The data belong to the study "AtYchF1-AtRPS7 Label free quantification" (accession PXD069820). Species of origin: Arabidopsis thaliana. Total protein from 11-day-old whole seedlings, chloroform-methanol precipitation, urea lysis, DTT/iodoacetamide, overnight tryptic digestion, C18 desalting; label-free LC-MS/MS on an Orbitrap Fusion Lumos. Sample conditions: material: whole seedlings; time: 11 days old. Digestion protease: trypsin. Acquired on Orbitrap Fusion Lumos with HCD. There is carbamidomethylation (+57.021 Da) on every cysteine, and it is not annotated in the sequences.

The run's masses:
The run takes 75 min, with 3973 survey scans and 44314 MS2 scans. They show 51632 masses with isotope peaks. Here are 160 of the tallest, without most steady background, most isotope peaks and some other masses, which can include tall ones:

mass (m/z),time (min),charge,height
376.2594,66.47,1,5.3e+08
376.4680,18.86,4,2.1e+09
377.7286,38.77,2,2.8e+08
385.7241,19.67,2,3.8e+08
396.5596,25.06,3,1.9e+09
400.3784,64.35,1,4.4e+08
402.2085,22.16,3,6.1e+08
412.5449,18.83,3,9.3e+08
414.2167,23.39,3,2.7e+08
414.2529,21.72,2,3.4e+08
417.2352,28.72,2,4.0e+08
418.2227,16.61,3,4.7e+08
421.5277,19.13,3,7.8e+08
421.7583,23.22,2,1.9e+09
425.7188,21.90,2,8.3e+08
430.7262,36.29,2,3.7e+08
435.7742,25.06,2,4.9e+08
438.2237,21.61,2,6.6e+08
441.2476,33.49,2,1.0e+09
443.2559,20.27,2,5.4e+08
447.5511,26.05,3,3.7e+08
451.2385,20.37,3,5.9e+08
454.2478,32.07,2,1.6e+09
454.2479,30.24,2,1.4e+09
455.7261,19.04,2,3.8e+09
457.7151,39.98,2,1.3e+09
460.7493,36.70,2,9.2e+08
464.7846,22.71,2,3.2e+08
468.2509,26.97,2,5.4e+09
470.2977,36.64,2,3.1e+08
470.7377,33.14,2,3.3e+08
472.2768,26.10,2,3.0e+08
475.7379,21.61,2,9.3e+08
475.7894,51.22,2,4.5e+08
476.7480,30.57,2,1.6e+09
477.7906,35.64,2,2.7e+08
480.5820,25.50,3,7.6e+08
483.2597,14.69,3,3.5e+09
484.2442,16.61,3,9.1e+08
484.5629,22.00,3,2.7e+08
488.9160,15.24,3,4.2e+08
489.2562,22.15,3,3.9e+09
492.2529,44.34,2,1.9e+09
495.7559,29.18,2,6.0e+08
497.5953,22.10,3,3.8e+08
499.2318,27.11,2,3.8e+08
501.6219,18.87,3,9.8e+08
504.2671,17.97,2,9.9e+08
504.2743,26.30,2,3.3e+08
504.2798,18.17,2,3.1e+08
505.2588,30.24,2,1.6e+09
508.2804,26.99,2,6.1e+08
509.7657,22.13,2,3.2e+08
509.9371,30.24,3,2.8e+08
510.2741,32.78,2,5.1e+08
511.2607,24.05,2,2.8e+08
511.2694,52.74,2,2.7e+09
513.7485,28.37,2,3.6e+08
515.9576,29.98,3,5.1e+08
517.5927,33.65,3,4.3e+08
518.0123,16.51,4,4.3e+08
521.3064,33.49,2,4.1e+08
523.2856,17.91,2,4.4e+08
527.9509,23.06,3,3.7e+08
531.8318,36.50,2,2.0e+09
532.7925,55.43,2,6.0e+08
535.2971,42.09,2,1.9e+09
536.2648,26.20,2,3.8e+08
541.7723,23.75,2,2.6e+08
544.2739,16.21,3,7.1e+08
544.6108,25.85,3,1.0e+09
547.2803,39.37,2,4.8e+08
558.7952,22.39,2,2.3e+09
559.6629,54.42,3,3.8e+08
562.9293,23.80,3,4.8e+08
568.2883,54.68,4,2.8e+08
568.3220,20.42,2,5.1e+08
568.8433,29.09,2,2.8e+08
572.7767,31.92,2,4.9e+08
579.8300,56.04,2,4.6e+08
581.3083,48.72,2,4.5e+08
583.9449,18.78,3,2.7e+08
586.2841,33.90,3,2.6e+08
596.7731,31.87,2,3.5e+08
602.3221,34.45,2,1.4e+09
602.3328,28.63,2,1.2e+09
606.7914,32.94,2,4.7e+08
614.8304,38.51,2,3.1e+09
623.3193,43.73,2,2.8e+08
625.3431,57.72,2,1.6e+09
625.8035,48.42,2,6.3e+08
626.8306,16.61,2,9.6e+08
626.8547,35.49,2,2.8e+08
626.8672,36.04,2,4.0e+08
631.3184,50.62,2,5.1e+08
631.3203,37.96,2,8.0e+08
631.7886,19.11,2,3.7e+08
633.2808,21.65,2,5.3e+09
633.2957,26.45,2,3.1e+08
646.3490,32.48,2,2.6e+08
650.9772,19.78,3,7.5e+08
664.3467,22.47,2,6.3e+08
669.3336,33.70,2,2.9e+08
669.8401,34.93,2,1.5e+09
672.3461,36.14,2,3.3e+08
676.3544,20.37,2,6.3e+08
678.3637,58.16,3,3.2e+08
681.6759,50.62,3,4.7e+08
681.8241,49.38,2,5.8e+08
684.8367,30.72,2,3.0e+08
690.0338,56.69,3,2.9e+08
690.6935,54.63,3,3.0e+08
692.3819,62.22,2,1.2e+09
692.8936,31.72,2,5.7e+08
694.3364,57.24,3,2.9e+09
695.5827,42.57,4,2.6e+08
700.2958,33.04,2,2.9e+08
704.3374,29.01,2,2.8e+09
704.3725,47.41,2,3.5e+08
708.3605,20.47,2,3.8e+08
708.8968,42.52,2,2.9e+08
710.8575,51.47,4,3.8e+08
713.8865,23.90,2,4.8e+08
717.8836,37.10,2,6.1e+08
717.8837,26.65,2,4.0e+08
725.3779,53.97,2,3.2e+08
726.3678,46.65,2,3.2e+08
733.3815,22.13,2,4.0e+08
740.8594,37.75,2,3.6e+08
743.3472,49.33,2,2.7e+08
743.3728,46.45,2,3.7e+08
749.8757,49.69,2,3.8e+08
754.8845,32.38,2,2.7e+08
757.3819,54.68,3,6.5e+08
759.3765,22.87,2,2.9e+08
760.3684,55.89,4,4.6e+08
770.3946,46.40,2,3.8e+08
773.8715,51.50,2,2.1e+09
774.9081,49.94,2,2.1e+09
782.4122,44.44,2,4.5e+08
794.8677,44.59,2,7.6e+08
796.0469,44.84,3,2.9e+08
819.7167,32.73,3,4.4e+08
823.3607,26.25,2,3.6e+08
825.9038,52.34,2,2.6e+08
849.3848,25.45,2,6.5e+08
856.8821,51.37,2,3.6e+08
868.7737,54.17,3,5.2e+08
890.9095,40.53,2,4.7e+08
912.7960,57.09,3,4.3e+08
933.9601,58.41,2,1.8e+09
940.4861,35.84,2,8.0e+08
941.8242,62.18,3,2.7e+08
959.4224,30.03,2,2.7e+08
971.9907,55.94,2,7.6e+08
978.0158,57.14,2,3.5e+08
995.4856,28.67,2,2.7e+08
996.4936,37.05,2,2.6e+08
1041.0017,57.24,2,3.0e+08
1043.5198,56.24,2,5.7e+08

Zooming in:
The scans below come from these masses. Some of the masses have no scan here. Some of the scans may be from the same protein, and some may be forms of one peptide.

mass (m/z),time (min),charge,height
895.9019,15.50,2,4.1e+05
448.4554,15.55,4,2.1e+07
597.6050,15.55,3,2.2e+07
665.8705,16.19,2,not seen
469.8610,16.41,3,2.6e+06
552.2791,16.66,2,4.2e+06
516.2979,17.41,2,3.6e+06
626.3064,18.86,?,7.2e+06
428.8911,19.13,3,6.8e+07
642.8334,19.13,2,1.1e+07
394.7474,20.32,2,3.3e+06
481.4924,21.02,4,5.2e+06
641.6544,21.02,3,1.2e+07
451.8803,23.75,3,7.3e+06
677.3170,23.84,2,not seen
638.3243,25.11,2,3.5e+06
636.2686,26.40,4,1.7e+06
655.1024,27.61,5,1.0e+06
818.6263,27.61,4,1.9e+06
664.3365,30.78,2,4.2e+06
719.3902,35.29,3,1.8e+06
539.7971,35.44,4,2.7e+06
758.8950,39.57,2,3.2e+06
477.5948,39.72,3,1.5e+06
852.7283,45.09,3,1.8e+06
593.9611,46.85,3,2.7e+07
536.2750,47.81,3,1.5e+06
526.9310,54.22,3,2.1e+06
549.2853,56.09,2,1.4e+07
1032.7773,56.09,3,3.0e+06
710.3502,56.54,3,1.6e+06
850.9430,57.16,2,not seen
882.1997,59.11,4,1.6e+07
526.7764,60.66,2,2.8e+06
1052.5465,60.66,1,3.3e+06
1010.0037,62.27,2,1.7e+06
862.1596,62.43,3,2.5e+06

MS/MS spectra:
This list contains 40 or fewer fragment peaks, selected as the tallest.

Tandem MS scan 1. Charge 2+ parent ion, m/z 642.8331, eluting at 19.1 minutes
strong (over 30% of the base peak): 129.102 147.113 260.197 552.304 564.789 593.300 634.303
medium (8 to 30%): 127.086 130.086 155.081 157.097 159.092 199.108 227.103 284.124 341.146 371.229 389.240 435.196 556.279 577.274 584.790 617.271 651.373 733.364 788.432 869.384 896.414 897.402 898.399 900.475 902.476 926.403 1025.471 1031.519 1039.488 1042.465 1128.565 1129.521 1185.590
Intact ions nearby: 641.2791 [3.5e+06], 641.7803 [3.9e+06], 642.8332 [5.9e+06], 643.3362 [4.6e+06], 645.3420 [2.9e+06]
Fragment matches: 127.09 (internal-GP-CO), 129.10 (a2), 130.09 (y1-NH3), 147.11 (y1), 155.08 (internal-GP), 157.10 (b2), 199.11 (internal-PE-CO), 227.10 (internal-PE), 260.20 (y2), 284.12 (internal-GPE), 341.15 (internal-PEN), 371.23 (y3-H2O), 389.24 (y3), 552.30 (y4), 556.28 (y9-NH3^2+), 564.79 (y9^2+), 577.27 (internal-PENHV), 584.79 (y10-NH3^2+), 593.30 (y10^2+), 617.27 (b6-NH3), 651.37 (y5), 733.36 (b7), 788.43 (y6), 902.48 (y7), 1025.47 (b9), 1031.52 (y8), 1128.57 (y9), 1185.59 (y10)
Best match: VGPENHVYELK [99%]
Protein: Co-chaperone protein p23-1 (P23-1, Q8L7U4)

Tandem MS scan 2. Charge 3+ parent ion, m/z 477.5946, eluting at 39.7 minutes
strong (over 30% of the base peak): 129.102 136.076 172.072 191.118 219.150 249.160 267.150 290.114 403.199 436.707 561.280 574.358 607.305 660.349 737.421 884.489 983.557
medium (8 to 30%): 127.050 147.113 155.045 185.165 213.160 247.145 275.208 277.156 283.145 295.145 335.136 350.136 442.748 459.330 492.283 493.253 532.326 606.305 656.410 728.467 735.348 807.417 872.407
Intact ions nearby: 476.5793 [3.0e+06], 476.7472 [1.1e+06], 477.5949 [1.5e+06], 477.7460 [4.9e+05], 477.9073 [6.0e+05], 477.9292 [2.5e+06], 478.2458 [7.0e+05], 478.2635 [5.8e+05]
Fragment matches: 129.10 (y1-H2O), 136.08 (immonium Y), 147.11 (y1), 155.05 (b2-NH3), 172.07 (b2), 275.21 (y2), 335.14 (b3), 350.14 (internal-YDA), 442.75 (y7^2+), 459.33 (y4), 492.28 (y8^2+), 574.36 (y5), 737.42 (y6), 884.49 (y7), 983.56 (y8)
Best match: GNYIVFYDAIKK [99%]
Protein: Alpha-L-arabinofuranosidase 1 (ASD1, Q9SG80)

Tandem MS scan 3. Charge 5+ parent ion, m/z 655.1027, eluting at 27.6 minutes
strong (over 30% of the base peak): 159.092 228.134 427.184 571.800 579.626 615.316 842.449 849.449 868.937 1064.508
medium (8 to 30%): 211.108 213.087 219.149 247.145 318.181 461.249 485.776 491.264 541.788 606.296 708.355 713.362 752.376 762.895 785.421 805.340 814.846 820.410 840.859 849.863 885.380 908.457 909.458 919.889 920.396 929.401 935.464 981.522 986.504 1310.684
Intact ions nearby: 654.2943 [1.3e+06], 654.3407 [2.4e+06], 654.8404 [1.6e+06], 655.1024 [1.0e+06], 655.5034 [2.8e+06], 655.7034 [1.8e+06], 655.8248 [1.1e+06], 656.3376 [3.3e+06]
Fragment matches: 159.09 (immonium W), 318.18 (b3), 461.25 (y4), 485.78 (y9^2+), 571.80 (y11^2+), 615.32 (y12^2+), 708.36 (y13^2+), 785.42 (y7), 805.34 (b15-H2O^2+), 840.86 (b16-H2O^2+), 842.45 (y8), 849.86 (b16^2+), 885.38 (b17^2+), 919.89 (b18-H2O^2+), 920.40 (b18-H2O^2+ isotope)
Best match: GLFLDSCHAHCQGGSAASWSGDKGPQVANTR [90%]
Protein: Pectin acetylesterase 7 (PAE7, Q940J8)

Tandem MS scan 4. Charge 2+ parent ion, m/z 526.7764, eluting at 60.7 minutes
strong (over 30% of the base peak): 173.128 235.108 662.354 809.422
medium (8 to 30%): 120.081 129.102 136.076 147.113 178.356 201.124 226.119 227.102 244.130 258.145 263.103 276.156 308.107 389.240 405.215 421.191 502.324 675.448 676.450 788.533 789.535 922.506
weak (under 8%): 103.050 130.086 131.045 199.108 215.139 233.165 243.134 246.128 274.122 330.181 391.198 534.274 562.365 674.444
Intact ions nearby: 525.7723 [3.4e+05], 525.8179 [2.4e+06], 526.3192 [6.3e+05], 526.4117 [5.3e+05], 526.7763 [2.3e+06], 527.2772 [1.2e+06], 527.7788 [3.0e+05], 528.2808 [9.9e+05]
Fragment matches: 103.05 (a1), 120.08 (immonium F), 129.10 (y1-H2O), 130.09 (y1-NH3), 131.05 (b1), 147.11 (y1), 215.14 (internal-IE-CO), 226.12 (b2-H2O), 243.13 (internal-IE), 244.13 (b2), 246.13 (internal-CI-CO), 258.15 (y2-H2O), 274.12 (internal-CI), 276.16 (y2), 308.11 (internal-FC), 389.24 (y3), 391.20 (b3), 405.22 (y6^2+), 421.19 (internal-IFC), 502.32 (y4), 534.27 (internal-IFCI), 662.35 (y5), 809.42 (y6), 922.51 (y7)
Best match: (+43.01)-SIFCIIEK [90%]
Protein: Co-chaperone protein p23-1 (P23-1, Q8L7U4)

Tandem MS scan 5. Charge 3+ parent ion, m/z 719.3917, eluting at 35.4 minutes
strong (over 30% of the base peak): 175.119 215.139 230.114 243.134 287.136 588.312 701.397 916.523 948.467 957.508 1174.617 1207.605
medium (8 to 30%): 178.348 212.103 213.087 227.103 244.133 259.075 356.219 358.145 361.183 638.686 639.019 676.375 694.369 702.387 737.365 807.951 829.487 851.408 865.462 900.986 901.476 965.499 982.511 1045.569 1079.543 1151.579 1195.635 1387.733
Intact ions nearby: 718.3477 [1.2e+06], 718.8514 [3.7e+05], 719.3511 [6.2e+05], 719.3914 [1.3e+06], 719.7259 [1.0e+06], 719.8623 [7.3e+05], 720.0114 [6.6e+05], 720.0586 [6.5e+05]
Fragment matches: 175.12 (y1), 215.14 (a2), 243.13 (b2), 287.14 (y2-NH3), 356.22 (b3), 361.18 (y3), 588.31 (y5), 638.69 (y17^3+), 639.02 (y17^3+ isotope), 694.37 (y12^2+), 701.40 (y6), 807.95 (y14^2+), 829.49 (y7), 865.46 (y15^2+), 900.99 (y16^2+), 916.52 (y8), 957.51 (y17^2+), 982.51 (b18-H2O^2+), 1045.57 (y9), 1174.62 (y10), 1387.73 (y12)
Best match: LELADKVNVEESKINIGER [99%]
Protein: Co-chaperone protein p23-1 (P23-1, Q8L7U4)

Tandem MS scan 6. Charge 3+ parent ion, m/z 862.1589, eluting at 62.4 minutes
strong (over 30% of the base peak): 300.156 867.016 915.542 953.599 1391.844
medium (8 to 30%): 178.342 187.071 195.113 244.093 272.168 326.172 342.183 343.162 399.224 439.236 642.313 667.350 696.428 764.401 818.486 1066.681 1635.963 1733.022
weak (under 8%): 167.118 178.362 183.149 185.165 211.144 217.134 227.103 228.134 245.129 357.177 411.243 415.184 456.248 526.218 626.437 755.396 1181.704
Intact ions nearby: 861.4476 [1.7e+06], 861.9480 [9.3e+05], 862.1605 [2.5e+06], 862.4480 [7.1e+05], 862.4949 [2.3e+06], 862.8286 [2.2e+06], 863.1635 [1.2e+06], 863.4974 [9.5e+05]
Fragment matches: 167.12 (internal-PP-CO), 183.15 (internal-LP-CO), 187.07 (b2), 195.11 (internal-PP), 211.14 (internal-LP), 217.13 (internal-PF-CO), 228.13 (internal-VQ), 244.09 (internal-QD), 245.13 (internal-PF), 272.17 (y2), 300.16 (b3), 326.17 (internal-DLP), 342.18 (internal-PPF), 343.16 (internal-VQD), 357.18 (internal-QDL), 399.22 (b4), 439.24 (internal-PPPF), 456.25 (internal-IVQD), 626.44 (y5), 642.31 (b6), 667.35 (internal-PPFPLD), 696.43 (y12^2+), 755.40 (b7), 818.49 (y14^2+), 867.02 (y15^2+), 915.54 (y16^2+), 953.60 (y8), 1066.68 (y9), 1181.70 (y10), 1391.84 (y12), 1635.96 (y14), 1733.02 (y15)
Best match: GEIVQDLPPPFPLDLPMVLIKPR [99%]
Protein: 4-diphosphocytidyl-2-C-methyl-D-erythritol kinase, chloroplastic (ISPE, O81014)

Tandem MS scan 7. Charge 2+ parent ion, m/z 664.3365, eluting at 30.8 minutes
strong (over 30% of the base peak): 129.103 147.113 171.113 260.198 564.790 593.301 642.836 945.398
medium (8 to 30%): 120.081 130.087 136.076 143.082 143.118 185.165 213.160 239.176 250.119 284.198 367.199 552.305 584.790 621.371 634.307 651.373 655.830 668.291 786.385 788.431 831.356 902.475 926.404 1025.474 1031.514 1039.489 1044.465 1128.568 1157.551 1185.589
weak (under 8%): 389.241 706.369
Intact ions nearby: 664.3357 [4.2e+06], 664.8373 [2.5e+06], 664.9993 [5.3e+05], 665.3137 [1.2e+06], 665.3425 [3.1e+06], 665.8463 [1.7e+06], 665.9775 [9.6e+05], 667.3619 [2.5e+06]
Against scan 1, the neutral mass is about 43.01 Da heavier. Shared peaks include scan 1's y5, y6, y7, y8, y9, y9^2+, y10 and y10^2+.
Fragment matches: 129.10 (y1-H2O), 130.09 (y1-NH3), 136.08 (immonium Y), 143.08 (b1), 147.11 (y1), 260.20 (y2), 389.24 (y3), 552.31 (y4), 564.79 (y9^2+), 584.79 (y10-NH3^2+), 593.30 (y10^2+), 651.37 (y5), 655.83 (p-NH3^2+), 788.43 (y6), 902.48 (y7), 1031.51 (y8), 1128.57 (y9), 1185.59 (y10)
Best match: (+43.01)-VGPENHVYELK [90%]
Protein: Co-chaperone protein p23-1 (P23-1, Q8L7U4)

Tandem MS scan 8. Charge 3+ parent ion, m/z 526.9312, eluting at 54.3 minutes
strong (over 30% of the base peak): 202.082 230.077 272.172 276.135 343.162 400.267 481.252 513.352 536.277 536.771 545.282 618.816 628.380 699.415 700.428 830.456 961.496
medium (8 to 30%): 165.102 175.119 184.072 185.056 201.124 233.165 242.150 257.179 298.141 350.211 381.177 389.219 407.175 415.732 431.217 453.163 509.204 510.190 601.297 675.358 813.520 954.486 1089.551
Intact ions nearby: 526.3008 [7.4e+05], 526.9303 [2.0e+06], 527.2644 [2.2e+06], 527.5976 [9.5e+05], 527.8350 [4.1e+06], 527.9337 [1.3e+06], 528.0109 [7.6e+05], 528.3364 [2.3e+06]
Fragment matches: 175.12 (y1), 202.08 (a2), 230.08 (b2), 257.18 (y4^2+), 272.17 (y2), 276.14 (internal-FQ), 343.16 (b3), 350.21 (y6^2+), 389.22 (internal-LFQ), 400.27 (y3), 407.18 (internal-FQM), 415.73 (y7^2+), 481.25 (y8^2+), 513.35 (y4), 536.28 (y9-H2O^2+), 536.77 (y9-NH3^2+), 545.28 (y9^2+), 618.82 (y10^2+), 628.38 (y5), 675.36 (y11^2+), 699.42 (y6), 830.46 (y7), 961.50 (y8), 1089.55 (y9)
Best match: NDLFQMMADIKPR [99%]
Protein: Alpha-L-arabinofuranosidase 1 (ASD1, Q9SG80)

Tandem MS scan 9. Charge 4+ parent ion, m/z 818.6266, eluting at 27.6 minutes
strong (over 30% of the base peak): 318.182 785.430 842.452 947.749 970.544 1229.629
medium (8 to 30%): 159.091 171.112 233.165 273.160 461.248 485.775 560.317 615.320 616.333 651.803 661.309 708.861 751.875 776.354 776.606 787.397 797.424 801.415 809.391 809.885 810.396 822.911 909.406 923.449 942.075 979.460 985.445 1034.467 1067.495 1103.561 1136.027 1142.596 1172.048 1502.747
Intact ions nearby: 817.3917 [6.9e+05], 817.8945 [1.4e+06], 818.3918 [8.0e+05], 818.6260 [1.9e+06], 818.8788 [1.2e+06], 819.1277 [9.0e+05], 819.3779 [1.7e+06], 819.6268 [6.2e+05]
The same neutral mass as scan 3, in a different charge state and at about the same time. The peaks in common include scan 3's b3, y4, y7, y8, y9^2+ and y12^2+.
Fragment matches: 159.09 (immonium W), 171.11 (b2), 318.18 (b3), 461.25 (y4), 485.78 (y9^2+), 560.32 (y5), 615.32 (y12^2+), 751.88 (y14^2+), 785.43 (y7), 787.40 (y15^2+), 822.91 (y16^2+), 842.45 (y8), 909.41 (y26^3+), 923.45 (y19^2+), 947.75 (y27^3+), 970.54 (y9), 985.45 (y28^3+), 1034.47 (y29^3+), 1067.50 (y21^2+), 1136.03 (y22^2+), 1142.60 (y11), 1229.63 (y12), 1502.75 (y14)
Best match: GLFLDSCHAHCQGGSAASWSGDKGPQVANTR [99%]
Protein: Pectin acetylesterase 7 (PAE7, Q940J8)

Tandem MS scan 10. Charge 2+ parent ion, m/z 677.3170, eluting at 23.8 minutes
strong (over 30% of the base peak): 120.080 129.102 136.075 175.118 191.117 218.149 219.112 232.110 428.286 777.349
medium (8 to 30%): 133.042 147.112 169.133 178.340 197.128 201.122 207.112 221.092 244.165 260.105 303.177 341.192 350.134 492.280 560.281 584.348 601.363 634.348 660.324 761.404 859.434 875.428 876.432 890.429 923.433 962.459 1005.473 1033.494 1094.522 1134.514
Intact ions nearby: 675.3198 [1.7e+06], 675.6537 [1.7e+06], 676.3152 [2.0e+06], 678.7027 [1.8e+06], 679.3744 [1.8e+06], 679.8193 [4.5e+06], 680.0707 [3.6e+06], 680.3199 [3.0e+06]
Fragment matches: 120.08 (immonium F), 129.10 (y1-H2O), 133.04 (a1), 136.08 (immonium Y), 147.11 (y1), 232.11 (a2), 260.11 (b2), 341.19 (y3), 875.43 (y8-NH3), 1094.52 (y10)
Best match: CVSDAGYFIHGK [90%]
Protein: Pectin acetylesterase 7 (PAE7, Q940J8) (or a close relative)

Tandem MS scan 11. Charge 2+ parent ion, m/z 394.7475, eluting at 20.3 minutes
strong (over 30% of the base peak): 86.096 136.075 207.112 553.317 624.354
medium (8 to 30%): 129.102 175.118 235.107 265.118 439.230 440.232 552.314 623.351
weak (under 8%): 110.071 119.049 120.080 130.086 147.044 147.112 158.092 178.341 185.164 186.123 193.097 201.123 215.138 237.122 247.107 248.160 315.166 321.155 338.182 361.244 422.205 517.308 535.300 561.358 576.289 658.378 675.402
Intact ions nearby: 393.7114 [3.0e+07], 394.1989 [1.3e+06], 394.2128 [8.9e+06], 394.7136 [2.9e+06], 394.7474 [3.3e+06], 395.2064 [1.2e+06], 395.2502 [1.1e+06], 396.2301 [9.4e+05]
Fragment matches: 86.10 (immonium L/I), 129.10 (y1-H2O), 130.09 (y1-NH3), 147.11 (y1), 215.14 (b2), 248.16 (y2), 361.24 (y3), 658.38 (y6-NH3), 675.40 (y6)
Best match: ITVNITK [50%]; alternatively INSLLTK [15%]; alternatively LNSLLTK [15%]; alternatively something else [20%]

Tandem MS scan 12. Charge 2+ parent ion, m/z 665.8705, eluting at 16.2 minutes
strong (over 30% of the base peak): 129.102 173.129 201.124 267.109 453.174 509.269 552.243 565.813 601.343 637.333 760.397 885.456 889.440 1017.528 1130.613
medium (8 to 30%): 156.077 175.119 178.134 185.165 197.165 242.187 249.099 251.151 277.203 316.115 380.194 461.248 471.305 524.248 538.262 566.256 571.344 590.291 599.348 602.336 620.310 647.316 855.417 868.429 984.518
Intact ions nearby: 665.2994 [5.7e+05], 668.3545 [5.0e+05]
Fragment matches: 173.13 (a2), 175.12 (y1), 201.12 (b2), 242.19 (internal-IK), 461.25 (y4), 509.27 (y9^2+), 565.81 (y10^2+), 571.34 (b5), 590.29 (y5), 760.40 (y7), 889.44 (y8), 1017.53 (y9), 1130.61 (y10)
Best match: TVIKEGLEASQR [99%]
Protein: TSA1-like protein (NAI2, Q9LSB4)

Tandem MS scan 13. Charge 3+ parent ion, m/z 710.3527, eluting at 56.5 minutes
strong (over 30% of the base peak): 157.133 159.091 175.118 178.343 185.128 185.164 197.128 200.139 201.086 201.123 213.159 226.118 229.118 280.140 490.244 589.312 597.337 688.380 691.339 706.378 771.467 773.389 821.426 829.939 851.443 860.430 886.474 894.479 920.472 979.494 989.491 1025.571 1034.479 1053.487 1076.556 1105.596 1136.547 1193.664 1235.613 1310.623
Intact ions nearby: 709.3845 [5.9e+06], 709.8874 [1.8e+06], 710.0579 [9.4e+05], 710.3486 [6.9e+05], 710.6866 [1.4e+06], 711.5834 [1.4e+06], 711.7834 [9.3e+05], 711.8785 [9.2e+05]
Fragment matches: 175.12 (y1), 490.24 (y4), 589.31 (y5), 688.38 (y6), 851.44 (y7), 979.49 (y8), 1053.49 (b8), 1076.56 (y9)
Best match: MKPELCFFPQYVVPSMR [90%]
Protein: Pectin acetylesterase 7 (PAE7, Q940J8)

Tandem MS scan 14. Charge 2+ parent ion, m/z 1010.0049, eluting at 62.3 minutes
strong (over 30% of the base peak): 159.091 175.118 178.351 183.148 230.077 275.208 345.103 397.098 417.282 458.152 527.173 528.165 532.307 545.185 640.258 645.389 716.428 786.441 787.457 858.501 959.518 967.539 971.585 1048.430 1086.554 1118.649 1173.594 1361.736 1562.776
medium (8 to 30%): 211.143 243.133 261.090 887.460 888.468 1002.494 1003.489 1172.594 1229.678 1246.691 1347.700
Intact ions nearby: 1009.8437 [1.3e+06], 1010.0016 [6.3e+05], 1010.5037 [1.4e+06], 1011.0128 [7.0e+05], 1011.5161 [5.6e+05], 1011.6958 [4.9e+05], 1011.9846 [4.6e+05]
Fragment matches: 230.08 (internal-DN), 275.21 (y2), 345.10 (internal-DND), 417.28 (y4), 458.15 (b4), 527.17 (b5-H2O), 528.17 (b5-NH3), 532.31 (y5), 545.19 (b5), 640.26 (b6-H2O), 645.39 (y6), 716.43 (y7), 787.46 (y8), 858.50 (y9), 887.46 (y17-NH3^2+), 971.59 (y10), 1048.43 (b9), 1118.65 (y11), 1229.68 (y12-NH3), 1246.69 (y12), 1361.74 (y13)
Best match: (+42.01)-ADNDSLDQFLAAAIDAAKK [99%]
Protein: Inositol-phosphate phosphatase (VTC4, Q9M8S8)

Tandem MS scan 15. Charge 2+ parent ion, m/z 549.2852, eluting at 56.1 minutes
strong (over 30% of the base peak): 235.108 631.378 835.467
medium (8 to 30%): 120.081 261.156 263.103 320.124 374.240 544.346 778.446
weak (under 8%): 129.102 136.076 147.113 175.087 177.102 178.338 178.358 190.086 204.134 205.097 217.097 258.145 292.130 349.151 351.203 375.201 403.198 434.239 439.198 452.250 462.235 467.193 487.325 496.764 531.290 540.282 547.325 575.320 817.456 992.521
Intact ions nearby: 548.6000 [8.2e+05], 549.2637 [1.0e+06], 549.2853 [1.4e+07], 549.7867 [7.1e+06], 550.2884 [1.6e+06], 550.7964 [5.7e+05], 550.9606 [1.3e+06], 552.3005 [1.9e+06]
Fragment matches: 120.08 (immonium F), 129.10 (y1-H2O), 147.11 (y1), 177.10 (internal-FG-CO), 204.13 (y2), 205.10 (internal-FG), 235.11 (a2), 258.15 (internal-SGI), 261.16 (y3), 263.10 (b2), 292.13 (a3), 320.12 (b3), 349.15 (internal-GFSG), 374.24 (y4), 439.20 (a4), 467.19 (b4), 487.33 (y5), 540.28 (p-H2O^2+), 544.35 (y6), 631.38 (y7), 778.45 (y8), 817.46 (y9-H2O), 835.47 (y9)
Best match: DFGFSGILGGK [99%]
Protein: Pectin acetylesterase 7 (PAE7, Q940J8) (or a close relative)

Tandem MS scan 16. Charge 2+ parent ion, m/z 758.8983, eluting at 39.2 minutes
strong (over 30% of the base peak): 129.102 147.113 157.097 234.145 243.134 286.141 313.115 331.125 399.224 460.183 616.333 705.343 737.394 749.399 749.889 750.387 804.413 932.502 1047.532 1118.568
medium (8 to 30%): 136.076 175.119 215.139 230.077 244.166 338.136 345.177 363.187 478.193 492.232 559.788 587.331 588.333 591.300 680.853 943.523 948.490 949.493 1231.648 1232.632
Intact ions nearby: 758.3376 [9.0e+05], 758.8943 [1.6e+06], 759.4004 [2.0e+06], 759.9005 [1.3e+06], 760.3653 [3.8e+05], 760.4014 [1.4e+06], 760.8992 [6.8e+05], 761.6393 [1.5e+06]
Fragment matches: 129.10 (a1), 147.11 (y1), 157.10 (b1), 215.14 (internal-EL-CO), 234.15 (y2), 243.13 (internal-EL), 286.14 (b2), 345.18 (y3-H2O), 363.19 (y3), 399.22 (b3), 492.23 (y4), 559.79 (y10^2+), 591.30 (y5), 616.33 (y11^2+), 680.85 (y12^2+), 705.34 (y6), 749.89 (p-H2O^2+), 750.39 (p-NH3^2+), 804.41 (y7), 932.50 (y8), 1047.53 (y9), 1118.57 (y10), 1231.65 (y11)
Best match: (+43.01)-LELADKVNVEESK [90%]
Protein: Co-chaperone protein p23-1 (P23-1, Q8L7U4)

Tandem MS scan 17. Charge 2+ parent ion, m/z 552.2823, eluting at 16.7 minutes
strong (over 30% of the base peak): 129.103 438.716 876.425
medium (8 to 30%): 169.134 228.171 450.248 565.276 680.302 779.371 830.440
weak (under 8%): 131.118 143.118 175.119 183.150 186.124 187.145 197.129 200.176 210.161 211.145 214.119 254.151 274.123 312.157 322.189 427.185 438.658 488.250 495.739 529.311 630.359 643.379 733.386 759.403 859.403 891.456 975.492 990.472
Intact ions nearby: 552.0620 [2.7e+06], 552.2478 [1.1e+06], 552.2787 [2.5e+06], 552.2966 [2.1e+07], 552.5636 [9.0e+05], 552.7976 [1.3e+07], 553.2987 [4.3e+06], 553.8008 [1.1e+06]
Fragment matches: 175.12 (y1), 274.12 (b2), 495.74 (y9^2+), 529.31 (y5), 630.36 (y6), 759.40 (y7), 830.44 (y8), 990.47 (y9)
Best match: ICAETGVTPR [90%]
Protein: hypothetical protein (At1g68300, A0A178W6R0)
Further peaks fit a co-eluting peptide: KVPVDDQFR [z=2] - 228.17 (b2), 322.19 (y2), 450.25 (y3), 565.28 (y4), 680.30 (y5), 779.37 (y6), 876.43 (y7), 975.49 (y8)

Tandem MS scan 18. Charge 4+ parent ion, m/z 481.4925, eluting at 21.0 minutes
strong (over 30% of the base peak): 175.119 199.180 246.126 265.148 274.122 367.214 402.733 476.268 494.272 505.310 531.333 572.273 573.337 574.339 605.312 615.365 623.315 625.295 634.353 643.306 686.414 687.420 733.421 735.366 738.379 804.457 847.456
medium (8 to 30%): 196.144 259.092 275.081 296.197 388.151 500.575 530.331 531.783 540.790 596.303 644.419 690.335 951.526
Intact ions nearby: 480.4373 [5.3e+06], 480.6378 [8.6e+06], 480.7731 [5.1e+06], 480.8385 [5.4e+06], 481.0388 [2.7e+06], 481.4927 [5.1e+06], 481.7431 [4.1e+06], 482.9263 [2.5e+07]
Fragment matches: 175.12 (y1), 259.09 (internal-EE), 367.21 (y6^2+), 402.73 (y7^2+), 476.27 (y8^2+), 505.31 (y4), 531.78 (y9-H2O^2+), 540.79 (y9^2+), 572.27 (b5), 596.30 (y10-H2O^2+), 605.31 (y10^2+), 625.30 (b6-H2O), 634.35 (y5), 643.31 (b6), 733.42 (y6), 804.46 (y7), 951.53 (y8)
Best match: AKDEQAAEEFAVETTKR [99%]
Protein: TSA1-like protein (NAI2, Q9LSB4)

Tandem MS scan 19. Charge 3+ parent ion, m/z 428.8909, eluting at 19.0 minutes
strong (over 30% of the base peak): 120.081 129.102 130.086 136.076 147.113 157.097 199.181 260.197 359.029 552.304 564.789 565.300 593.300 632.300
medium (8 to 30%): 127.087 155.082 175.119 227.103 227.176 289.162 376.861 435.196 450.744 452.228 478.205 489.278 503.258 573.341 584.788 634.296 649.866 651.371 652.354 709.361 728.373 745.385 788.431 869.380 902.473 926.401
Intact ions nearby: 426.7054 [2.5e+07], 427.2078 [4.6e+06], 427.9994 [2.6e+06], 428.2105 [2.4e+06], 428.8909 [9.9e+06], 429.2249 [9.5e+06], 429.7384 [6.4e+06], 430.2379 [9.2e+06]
Same neutral mass as scan 1, at another charge and at about the same time. Shared peaks include scan 1's y1, y2, y4, y5, y6, y7, y9^2+ and y10^2+.
Fragment matches: 127.09 (internal-GP-CO), 129.10 (a2), 130.09 (y1-NH3), 136.08 (immonium Y), 147.11 (y1), 155.08 (internal-GP), 157.10 (b2), 227.10 (internal-PE), 260.20 (y2), 376.86 (y9^3+), 478.21 (internal-PENH), 552.30 (y4), 564.79 (y9^2+), 584.79 (y10-NH3^2+), 593.30 (y10^2+), 634.30 (b6), 651.37 (y5), 788.43 (y6), 902.47 (y7)
Best match: VGPENHVYELK [99%]
Protein: Co-chaperone protein p23-1 (P23-1, Q8L7U4)

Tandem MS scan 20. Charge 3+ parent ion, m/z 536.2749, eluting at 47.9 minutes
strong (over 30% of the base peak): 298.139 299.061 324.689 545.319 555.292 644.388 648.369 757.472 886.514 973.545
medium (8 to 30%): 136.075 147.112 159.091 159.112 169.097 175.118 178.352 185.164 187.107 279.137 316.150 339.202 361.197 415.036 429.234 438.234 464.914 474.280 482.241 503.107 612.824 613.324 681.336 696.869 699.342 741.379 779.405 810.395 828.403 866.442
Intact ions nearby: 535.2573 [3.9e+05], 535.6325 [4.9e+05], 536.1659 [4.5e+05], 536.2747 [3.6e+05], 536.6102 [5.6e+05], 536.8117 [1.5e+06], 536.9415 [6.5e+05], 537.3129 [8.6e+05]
Fragment matches: 136.08 (immonium Y), 147.11 (y1), 159.09 (immonium W), 324.69 (y5^2+), 339.20 (internal-PIQ), 438.23 (y3), 555.29 (b6), 648.37 (y5), 741.38 (b7), 779.41 (y6), 810.40 (b8-H2O), 828.40 (b8), 866.44 (y7)
Best match: MVPVAGWSMPIQYK [40%]; alternatively something else [60%]

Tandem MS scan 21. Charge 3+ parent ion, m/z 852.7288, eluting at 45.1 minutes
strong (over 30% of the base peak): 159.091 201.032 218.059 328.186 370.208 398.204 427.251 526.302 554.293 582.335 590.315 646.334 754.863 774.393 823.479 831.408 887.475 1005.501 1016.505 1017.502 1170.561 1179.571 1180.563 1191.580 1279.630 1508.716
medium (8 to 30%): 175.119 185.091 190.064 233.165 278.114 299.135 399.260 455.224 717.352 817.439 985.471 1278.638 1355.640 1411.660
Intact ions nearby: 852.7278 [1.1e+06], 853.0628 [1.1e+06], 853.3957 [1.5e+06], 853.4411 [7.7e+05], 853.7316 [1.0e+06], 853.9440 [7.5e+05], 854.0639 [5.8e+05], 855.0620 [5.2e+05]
Fragment matches: 159.09 (immonium W), 190.06 (a2), 218.06 (b2), 299.14 (internal-PSGG), 398.20 (internal-PSGGV), 455.22 (internal-PSGGVG), 590.32 (y5), 754.86 (y13^2+), 817.44 (y7), 1005.50 (y9), 1191.58 (y10), 1411.66 (y12), 1508.72 (y13)
Best match: GCPSGGVGVYNPGYWGMNIEEGKK [90%]
Protein: Alpha-L-arabinofuranosidase 1 (ASD1, Q9SG80)

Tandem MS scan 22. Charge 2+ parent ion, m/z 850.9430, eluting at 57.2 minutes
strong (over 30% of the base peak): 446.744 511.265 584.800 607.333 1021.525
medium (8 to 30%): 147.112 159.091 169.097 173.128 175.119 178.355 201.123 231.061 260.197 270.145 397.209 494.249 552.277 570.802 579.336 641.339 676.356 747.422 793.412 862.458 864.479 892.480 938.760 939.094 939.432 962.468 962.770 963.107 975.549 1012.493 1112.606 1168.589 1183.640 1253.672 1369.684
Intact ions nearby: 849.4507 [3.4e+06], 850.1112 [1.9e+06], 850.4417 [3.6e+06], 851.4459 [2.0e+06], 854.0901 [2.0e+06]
Fragment matches: 159.09 (immonium W), 173.13 (internal-LS-CO), 201.12 (internal-LS), 446.74 (b7^2+), 494.25 (b4), 511.27 (b8^2+), 579.34 (a5), 584.80 (b9^2+), 607.33 (b5), 641.34 (b10^2+), 793.41 (b6), 864.48 (a7), 892.48 (b7), 1021.53 (b8), 1168.59 (b9)
Best match: RAEHIWVEFLSSLN [99%]
Protein: TSA1-like protein (NAI2, Q9LSB4)

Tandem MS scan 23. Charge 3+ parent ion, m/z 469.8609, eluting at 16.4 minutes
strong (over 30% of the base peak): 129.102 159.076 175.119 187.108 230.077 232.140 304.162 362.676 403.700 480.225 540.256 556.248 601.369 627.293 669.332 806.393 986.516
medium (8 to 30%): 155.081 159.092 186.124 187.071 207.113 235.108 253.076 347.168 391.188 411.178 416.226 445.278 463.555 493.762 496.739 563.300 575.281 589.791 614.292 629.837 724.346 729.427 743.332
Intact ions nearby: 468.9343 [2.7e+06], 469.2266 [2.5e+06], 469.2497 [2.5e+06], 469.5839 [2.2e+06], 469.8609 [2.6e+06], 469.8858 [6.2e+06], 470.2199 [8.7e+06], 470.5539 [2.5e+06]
Fragment matches: 129.10 (y1-H2O), 159.08 (a2), 187.07 (b2), 614.29 (y6), 743.33 (y7)
Best match: DATDDFEDAGHSK [90%]
Protein: Cytochrome b5 isoform A (CB5-A, Q9FDW8)
Further peaks fit a co-eluting peptide: GGDVSWHIHDER [z=3] - 175.12 (y1), 230.08 (b3), 304.16 (y2), 556.25 (y4), 669.33 (y5), 806.39 (y6)

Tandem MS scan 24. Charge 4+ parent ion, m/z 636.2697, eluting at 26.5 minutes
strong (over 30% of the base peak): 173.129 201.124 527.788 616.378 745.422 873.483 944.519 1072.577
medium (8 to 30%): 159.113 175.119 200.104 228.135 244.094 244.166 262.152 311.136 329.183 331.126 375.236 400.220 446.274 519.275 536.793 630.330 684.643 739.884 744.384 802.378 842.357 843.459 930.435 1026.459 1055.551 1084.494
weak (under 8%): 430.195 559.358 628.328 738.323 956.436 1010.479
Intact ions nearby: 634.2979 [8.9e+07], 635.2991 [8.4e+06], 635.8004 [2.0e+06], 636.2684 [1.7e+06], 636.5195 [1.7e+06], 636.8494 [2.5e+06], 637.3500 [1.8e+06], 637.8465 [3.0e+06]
Fragment matches: 175.12 (y1), 244.09 (b3), 262.15 (y2), 331.13 (b4), 684.64 (y17^3+), 802.38 (y6), 842.36 (y13^2+), 930.44 (y7), 1026.46 (y17^2+)
Best match: AGDSCPTAVHDFCGHQTYFESR [90%]
Protein: Protein DJ-1 homolog D (DJ1D, Q9M8R4)
Further peaks fit a co-eluting peptide: TVQAQEGLASLR [z=2] - 201.12 (b2), 329.18 (b3), 375.24 (y3), 400.22 (b4), 446.27 (y4), 559.36 (y5), 616.38 (y6), 745.42 (y7), 873.48 (y8), 944.52 (y9), 1072.58 (y10)

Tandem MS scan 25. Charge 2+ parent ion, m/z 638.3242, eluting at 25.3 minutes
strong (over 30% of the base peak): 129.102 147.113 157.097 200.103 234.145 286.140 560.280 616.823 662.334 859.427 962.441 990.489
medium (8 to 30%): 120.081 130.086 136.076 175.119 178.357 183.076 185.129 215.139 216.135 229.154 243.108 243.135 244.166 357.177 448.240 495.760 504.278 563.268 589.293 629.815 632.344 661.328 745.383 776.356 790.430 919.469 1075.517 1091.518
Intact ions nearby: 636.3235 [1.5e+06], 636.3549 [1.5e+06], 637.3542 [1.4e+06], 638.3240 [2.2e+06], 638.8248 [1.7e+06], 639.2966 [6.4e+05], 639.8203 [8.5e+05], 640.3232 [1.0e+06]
Fragment matches: 129.10 (a1), 130.09 (y1-NH3), 147.11 (y1), 157.10 (b1), 216.14 (y2-H2O), 234.15 (y2), 286.14 (b2), 357.18 (b3), 448.24 (y4), 495.76 (y9^2+), 560.28 (y10^2+), 563.27 (y5), 629.82 (p-NH3^2+), 662.33 (y6), 790.43 (y7), 919.47 (y8)
Best match: (+43.01)-LEAEKVDVDSK [90%]
Protein: TSA1-like protein (NAI2, Q9LSB4)

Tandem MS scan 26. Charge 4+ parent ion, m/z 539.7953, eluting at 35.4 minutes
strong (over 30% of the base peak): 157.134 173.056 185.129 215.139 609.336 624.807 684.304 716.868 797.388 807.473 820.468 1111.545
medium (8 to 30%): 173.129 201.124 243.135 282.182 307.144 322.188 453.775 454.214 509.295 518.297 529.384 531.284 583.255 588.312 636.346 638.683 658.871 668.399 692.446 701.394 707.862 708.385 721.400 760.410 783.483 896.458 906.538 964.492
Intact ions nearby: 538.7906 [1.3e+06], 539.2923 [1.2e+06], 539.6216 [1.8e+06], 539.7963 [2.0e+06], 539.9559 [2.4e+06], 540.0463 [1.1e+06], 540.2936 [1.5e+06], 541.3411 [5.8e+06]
Same neutral mass as scan 5, at another charge and at about the same time. The peaks in common include that scan's b2, y5, y6 and y17^3+.
Fragment matches: 215.14 (a2), 243.14 (b2), 588.31 (y5), 638.68 (y17^3+), 701.39 (y6)
Best match: LELADKVNVEESKINIGER [60%]; alternatively something else [40%]
Protein: Co-chaperone protein p23-1 (P23-1, Q8L7U4), if the peptide is right
Further peaks fit a co-eluting peptide: AIALHSQVITEFCK [z=3] - 185.13 (b2), 307.14 (y2), 454.21 (y3), 583.26 (y4), 684.30 (y5), 721.40 (b7), 797.39 (y6), 820.47 (b8), 896.46 (y7), 1111.55 (y9)

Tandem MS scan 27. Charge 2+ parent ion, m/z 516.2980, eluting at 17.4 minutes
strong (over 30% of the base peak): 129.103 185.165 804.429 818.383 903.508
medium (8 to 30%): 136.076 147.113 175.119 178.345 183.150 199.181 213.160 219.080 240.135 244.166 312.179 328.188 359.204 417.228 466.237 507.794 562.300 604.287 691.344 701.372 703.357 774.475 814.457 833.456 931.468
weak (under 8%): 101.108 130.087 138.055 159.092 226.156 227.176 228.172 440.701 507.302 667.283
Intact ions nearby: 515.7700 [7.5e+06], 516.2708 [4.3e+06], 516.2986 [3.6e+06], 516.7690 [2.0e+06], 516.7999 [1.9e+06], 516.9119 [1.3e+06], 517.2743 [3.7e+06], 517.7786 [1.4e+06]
Fragment matches: 101.11 (a1), 129.10 (y1-H2O), 130.09 (y1-NH3), 147.11 (y1), 226.16 (y2-H2O), 228.17 (b2), 244.17 (y2), 562.30 (y5), 691.34 (y6), 804.43 (y7)
Best match: KVLEFGNPK [99%]
Protein: hypothetical protein (At1g68300, A0A178W6R0)
Further peaks fit a co-eluting peptide: VLDVYEHR [z=2] - 175.12 (y1), 213.16 (b2), 312.18 (y2), 328.19 (b3), 604.29 (y4), 703.36 (y5), 818.38 (y6), 931.47 (y7)

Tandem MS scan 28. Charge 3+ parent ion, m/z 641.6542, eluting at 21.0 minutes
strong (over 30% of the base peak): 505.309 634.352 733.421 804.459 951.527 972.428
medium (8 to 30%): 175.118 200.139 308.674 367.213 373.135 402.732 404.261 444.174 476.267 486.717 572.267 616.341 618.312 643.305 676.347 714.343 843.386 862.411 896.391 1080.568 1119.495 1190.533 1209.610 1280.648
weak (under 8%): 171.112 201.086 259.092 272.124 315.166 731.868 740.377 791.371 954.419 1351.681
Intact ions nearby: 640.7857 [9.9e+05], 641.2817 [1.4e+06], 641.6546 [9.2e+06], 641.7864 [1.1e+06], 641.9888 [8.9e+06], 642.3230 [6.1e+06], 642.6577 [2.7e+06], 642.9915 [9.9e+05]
Same neutral mass as scan 18, in a different charge state and at about the same time. Recurring here: scan 18's y4, y5, y6, y6^2+, y7, y7^2+, y8 and y8^2+.
Fragment matches: 171.11 (internal-AV), 175.12 (y1), 200.14 (b2), 201.09 (internal-AE), 259.09 (internal-EE), 272.12 (internal-AAE), 308.67 (y5-H2O^2+), 315.17 (b3), 367.21 (y6^2+), 373.14 (internal-DEQ), 402.73 (y7^2+), 404.26 (y3), 444.17 (internal-DEQA), 476.27 (y8^2+), 486.72 (b9^2+), 505.31 (y4), 572.27 (b5), 616.34 (y5-H2O), 634.35 (y5), 643.31 (b6), 676.35 (y12^2+), 714.34 (b7), 731.87 (y13-NH3^2+), 733.42 (y6), 740.38 (y13^2+), 804.46 (y7), 843.39 (b8), 862.41 (y15^2+), 951.53 (y8), 954.42 (b9-H2O), 972.43 (b9), 1080.57 (y9), 1119.50 (b10), 1190.53 (b11), 1209.61 (y10), 1280.65 (y11), 1351.68 (y12)
Best match: AKDEQAAEEFAVETTKR [99%]
Protein: TSA1-like protein (NAI2, Q9LSB4)

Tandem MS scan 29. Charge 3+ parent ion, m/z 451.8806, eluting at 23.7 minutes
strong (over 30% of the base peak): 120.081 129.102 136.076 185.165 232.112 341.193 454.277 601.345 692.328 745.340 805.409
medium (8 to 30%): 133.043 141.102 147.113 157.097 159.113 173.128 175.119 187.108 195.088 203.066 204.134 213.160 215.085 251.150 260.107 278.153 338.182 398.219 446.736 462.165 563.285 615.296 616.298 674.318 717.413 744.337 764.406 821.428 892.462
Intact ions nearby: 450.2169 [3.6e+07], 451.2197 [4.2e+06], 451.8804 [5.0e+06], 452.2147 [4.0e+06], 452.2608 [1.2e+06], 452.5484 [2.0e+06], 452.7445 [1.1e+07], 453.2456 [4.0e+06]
The same neutral mass as scan 10, in a different charge state and at about the same time. Shared peaks include scan 10's b2, y1 and y3.
Fragment matches: 120.08 (immonium F), 129.10 (y1-H2O), 133.04 (a1), 136.08 (immonium Y), 147.11 (y1), 187.11 (y2-NH3), 195.09 (internal-HG), 203.07 (internal-SD), 204.13 (y2), 232.11 (a2), 251.15 (internal-IH), 260.11 (b2), 341.19 (y3), 398.22 (internal-FIH), 446.74 (y8^2+), 454.28 (y4), 462.17 (b4), 601.35 (y5), 764.41 (y6), 821.43 (y7), 892.46 (y8)
Best match: CVSDAGYFIHGK [99%]
Protein: Pectin acetylesterase 7 (PAE7, Q940J8) (or a close relative)

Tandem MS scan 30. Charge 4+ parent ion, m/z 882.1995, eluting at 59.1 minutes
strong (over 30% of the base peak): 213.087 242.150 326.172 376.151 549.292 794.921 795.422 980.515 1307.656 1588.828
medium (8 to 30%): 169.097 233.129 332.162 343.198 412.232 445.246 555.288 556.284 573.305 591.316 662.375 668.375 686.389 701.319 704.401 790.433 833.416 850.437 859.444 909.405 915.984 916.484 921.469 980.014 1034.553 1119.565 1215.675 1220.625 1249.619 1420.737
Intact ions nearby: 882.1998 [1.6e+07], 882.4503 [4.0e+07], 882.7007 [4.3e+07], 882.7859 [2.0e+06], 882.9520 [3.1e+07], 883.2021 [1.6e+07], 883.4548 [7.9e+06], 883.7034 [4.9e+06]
Fragment matches: no assignments
Best match: unknown

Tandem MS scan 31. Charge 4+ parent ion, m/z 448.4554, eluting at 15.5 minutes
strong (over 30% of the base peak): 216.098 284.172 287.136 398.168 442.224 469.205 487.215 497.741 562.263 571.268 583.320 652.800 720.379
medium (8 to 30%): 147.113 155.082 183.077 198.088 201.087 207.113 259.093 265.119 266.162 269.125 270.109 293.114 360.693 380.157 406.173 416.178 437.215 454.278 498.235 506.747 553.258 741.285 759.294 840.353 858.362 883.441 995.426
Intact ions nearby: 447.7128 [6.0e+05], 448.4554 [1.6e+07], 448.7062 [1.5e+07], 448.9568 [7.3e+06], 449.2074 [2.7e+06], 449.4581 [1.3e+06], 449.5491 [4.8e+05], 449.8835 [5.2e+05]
Fragment matches: 147.11 (y1), 183.08 (b2-H2O), 198.09 (internal-SQ-H2O), 201.09 (b2), 216.10 (internal-SQ), 259.09 (internal-EE), 265.12 (internal-YE-CO), 266.16 (y2-H2O), 269.13 (internal-ASQ-H2O), 270.11 (b3-H2O), 284.17 (y2), 287.14 (internal-ASQ), 293.11 (internal-YE), 360.69 (y6^2+), 398.17 (b4-H2O), 416.18 (b4), 437.22 (internal-HEAV), 442.22 (y7^2+), 454.28 (y4), 469.21 (b5-H2O), 487.22 (b5), 497.74 (y8-H2O^2+), 498.24 (y8-NH3^2+), 506.75 (y8^2+), 562.26 (y9-H2O^2+), 571.27 (y9^2+), 583.32 (y5), 652.80 (y10^2+), 720.38 (y6), 883.44 (y7)
Best match: EASQAYEEYHEAVHK [99%]
Protein: TSA1-like protein (NAI2, Q9LSB4)

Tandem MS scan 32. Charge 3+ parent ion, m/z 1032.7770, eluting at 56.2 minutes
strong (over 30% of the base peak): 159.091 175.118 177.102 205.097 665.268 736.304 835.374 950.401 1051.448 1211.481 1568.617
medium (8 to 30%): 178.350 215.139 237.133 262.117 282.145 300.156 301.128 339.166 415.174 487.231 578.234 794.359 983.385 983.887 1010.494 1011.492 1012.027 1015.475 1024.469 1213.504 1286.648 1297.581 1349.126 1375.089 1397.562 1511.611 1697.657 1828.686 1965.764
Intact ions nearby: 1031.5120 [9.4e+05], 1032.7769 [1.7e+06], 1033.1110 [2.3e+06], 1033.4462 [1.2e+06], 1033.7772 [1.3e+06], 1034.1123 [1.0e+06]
Fragment matches: 159.09 (immonium W), 175.12 (y1), 177.10 (a2), 205.10 (b2), 237.13 (internal-VH), 262.12 (b3), 301.13 (internal-NW), 415.17 (internal-NNW), 487.23 (b6-H2O), 578.23 (y4), 665.27 (y5), 736.30 (y6), 835.37 (y7), 950.40 (y8), 983.39 (y17^2+), 983.89 (y17^2+ isotope), 1015.48 (b10-NH3), 1051.45 (y9), 1211.48 (y10), 1397.56 (y11), 1511.61 (y13), 1568.62 (y14), 1697.66 (y15), 1828.69 (y16), 1965.76 (y17)
Best match: GFGSGVNNWIVHMEGGGWCTDVASCNER [99%]
Protein: Pectin acetylesterase 7 (PAE7, Q940J8)

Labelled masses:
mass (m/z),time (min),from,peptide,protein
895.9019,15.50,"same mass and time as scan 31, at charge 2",EASQAYEEYHEAVHK,NAI2
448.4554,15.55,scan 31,EASQAYEEYHEAVHK,NAI2
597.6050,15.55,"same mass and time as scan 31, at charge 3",EASQAYEEYHEAVHK,NAI2
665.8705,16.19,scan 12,TVIKEGLEASQR,NAI2
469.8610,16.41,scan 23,DATDDFEDAGHSK,CB5-A
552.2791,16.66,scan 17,ICAETGVTPR,hypothetical protein (A0A178W6R0)
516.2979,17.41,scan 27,KVLEFGNPK,hypothetical protein (A0A178W6R0)
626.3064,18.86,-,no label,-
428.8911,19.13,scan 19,VGPENHVYELK,P23-1
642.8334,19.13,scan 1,VGPENHVYELK,P23-1
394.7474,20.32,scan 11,ITVNITK (uncertain),-
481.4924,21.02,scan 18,AKDEQAAEEFAVETTKR,NAI2
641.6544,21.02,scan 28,AKDEQAAEEFAVETTKR,NAI2
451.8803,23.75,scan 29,CVSDAGYFIHGK,PAE7 (or a close relative)
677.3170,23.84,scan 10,CVSDAGYFIHGK,PAE7 (or a close relative)
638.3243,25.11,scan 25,(+43.01)-LEAEKVDVDSK,NAI2
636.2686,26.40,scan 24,AGDSCPTAVHDFCGHQTYFESR,DJ1D
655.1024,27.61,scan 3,GLFLDSCHAHCQGGSAASWSGDKGPQVANTR,PAE7
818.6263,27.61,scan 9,GLFLDSCHAHCQGGSAASWSGDKGPQVANTR,PAE7
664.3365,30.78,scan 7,(+43.01)-VGPENHVYELK,P23-1
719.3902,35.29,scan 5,LELADKVNVEESKINIGER,P23-1
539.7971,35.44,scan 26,LELADKVNVEESKINIGER (uncertain),"P23-1, if the peptide is right"
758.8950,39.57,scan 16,(+43.01)-LELADKVNVEESK,P23-1
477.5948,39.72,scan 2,GNYIVFYDAIKK,ASD1
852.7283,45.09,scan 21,GCPSGGVGVYNPGYWGMNIEEGKK,ASD1
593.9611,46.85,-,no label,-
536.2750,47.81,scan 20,MVPVAGWSMPIQYK (only a guess),-
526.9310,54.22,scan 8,NDLFQMMADIKPR,ASD1
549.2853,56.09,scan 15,DFGFSGILGGK,PAE7 (or a close relative)
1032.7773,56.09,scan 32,GFGSGVNNWIVHMEGGGWCTDVASCNER,PAE7
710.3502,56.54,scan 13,MKPELCFFPQYVVPSMR,PAE7
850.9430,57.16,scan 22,RAEHIWVEFLSSLN,NAI2
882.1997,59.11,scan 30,no label,-
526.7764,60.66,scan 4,(+43.01)-SIFCIIEK,P23-1
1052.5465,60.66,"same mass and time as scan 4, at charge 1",(+43.01)-SIFCIIEK,P23-1
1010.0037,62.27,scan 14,(+42.01)-ADNDSLDQFLAAAIDAAKK,VTC4
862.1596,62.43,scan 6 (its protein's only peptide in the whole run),GEIVQDLPPPFPLDLPMVLIKPR,ISPE (rests on one peptide)

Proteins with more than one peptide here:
- Scans 1, 4, 5, 7, 16 and 19: 4 peptides of Co-chaperone protein p23-1 (P23-1, Q8L7U4). These scans cover residues 44-81 of its 241 residues. Scan 26 may belong here too.
- Scans 2, 8 and 21: 3 peptides of Alpha-L-arabinofuranosidase 1 (ASD1, Q9SG80). These scans cover residues 135-158, 249-261 and 397-408 of its 678 residues.
- Scans 3, 9, 10, 13, 15, 29 and 32: 5 peptides of Pectin acetylesterase 7 (PAE7, Q940J8). These scans cover residues 52-79, 93-103, 196-207, 240-256 and 325-355 of its 391 residues. 2 of the peptides could also come from a close relative.
- Scans 12, 18, 22, 25, 28 and 31: 5 peptides of TSA1-like protein (NAI2, Q9LSB4). These scans cover residues 640-651, 704-714 and 728-772 of its 772 residues.
- Scans 17 and 27: 2 peptides of hypothetical protein (At1g68300, A0A178W6R0). These scans cover residues 90-108 of its 160 residues.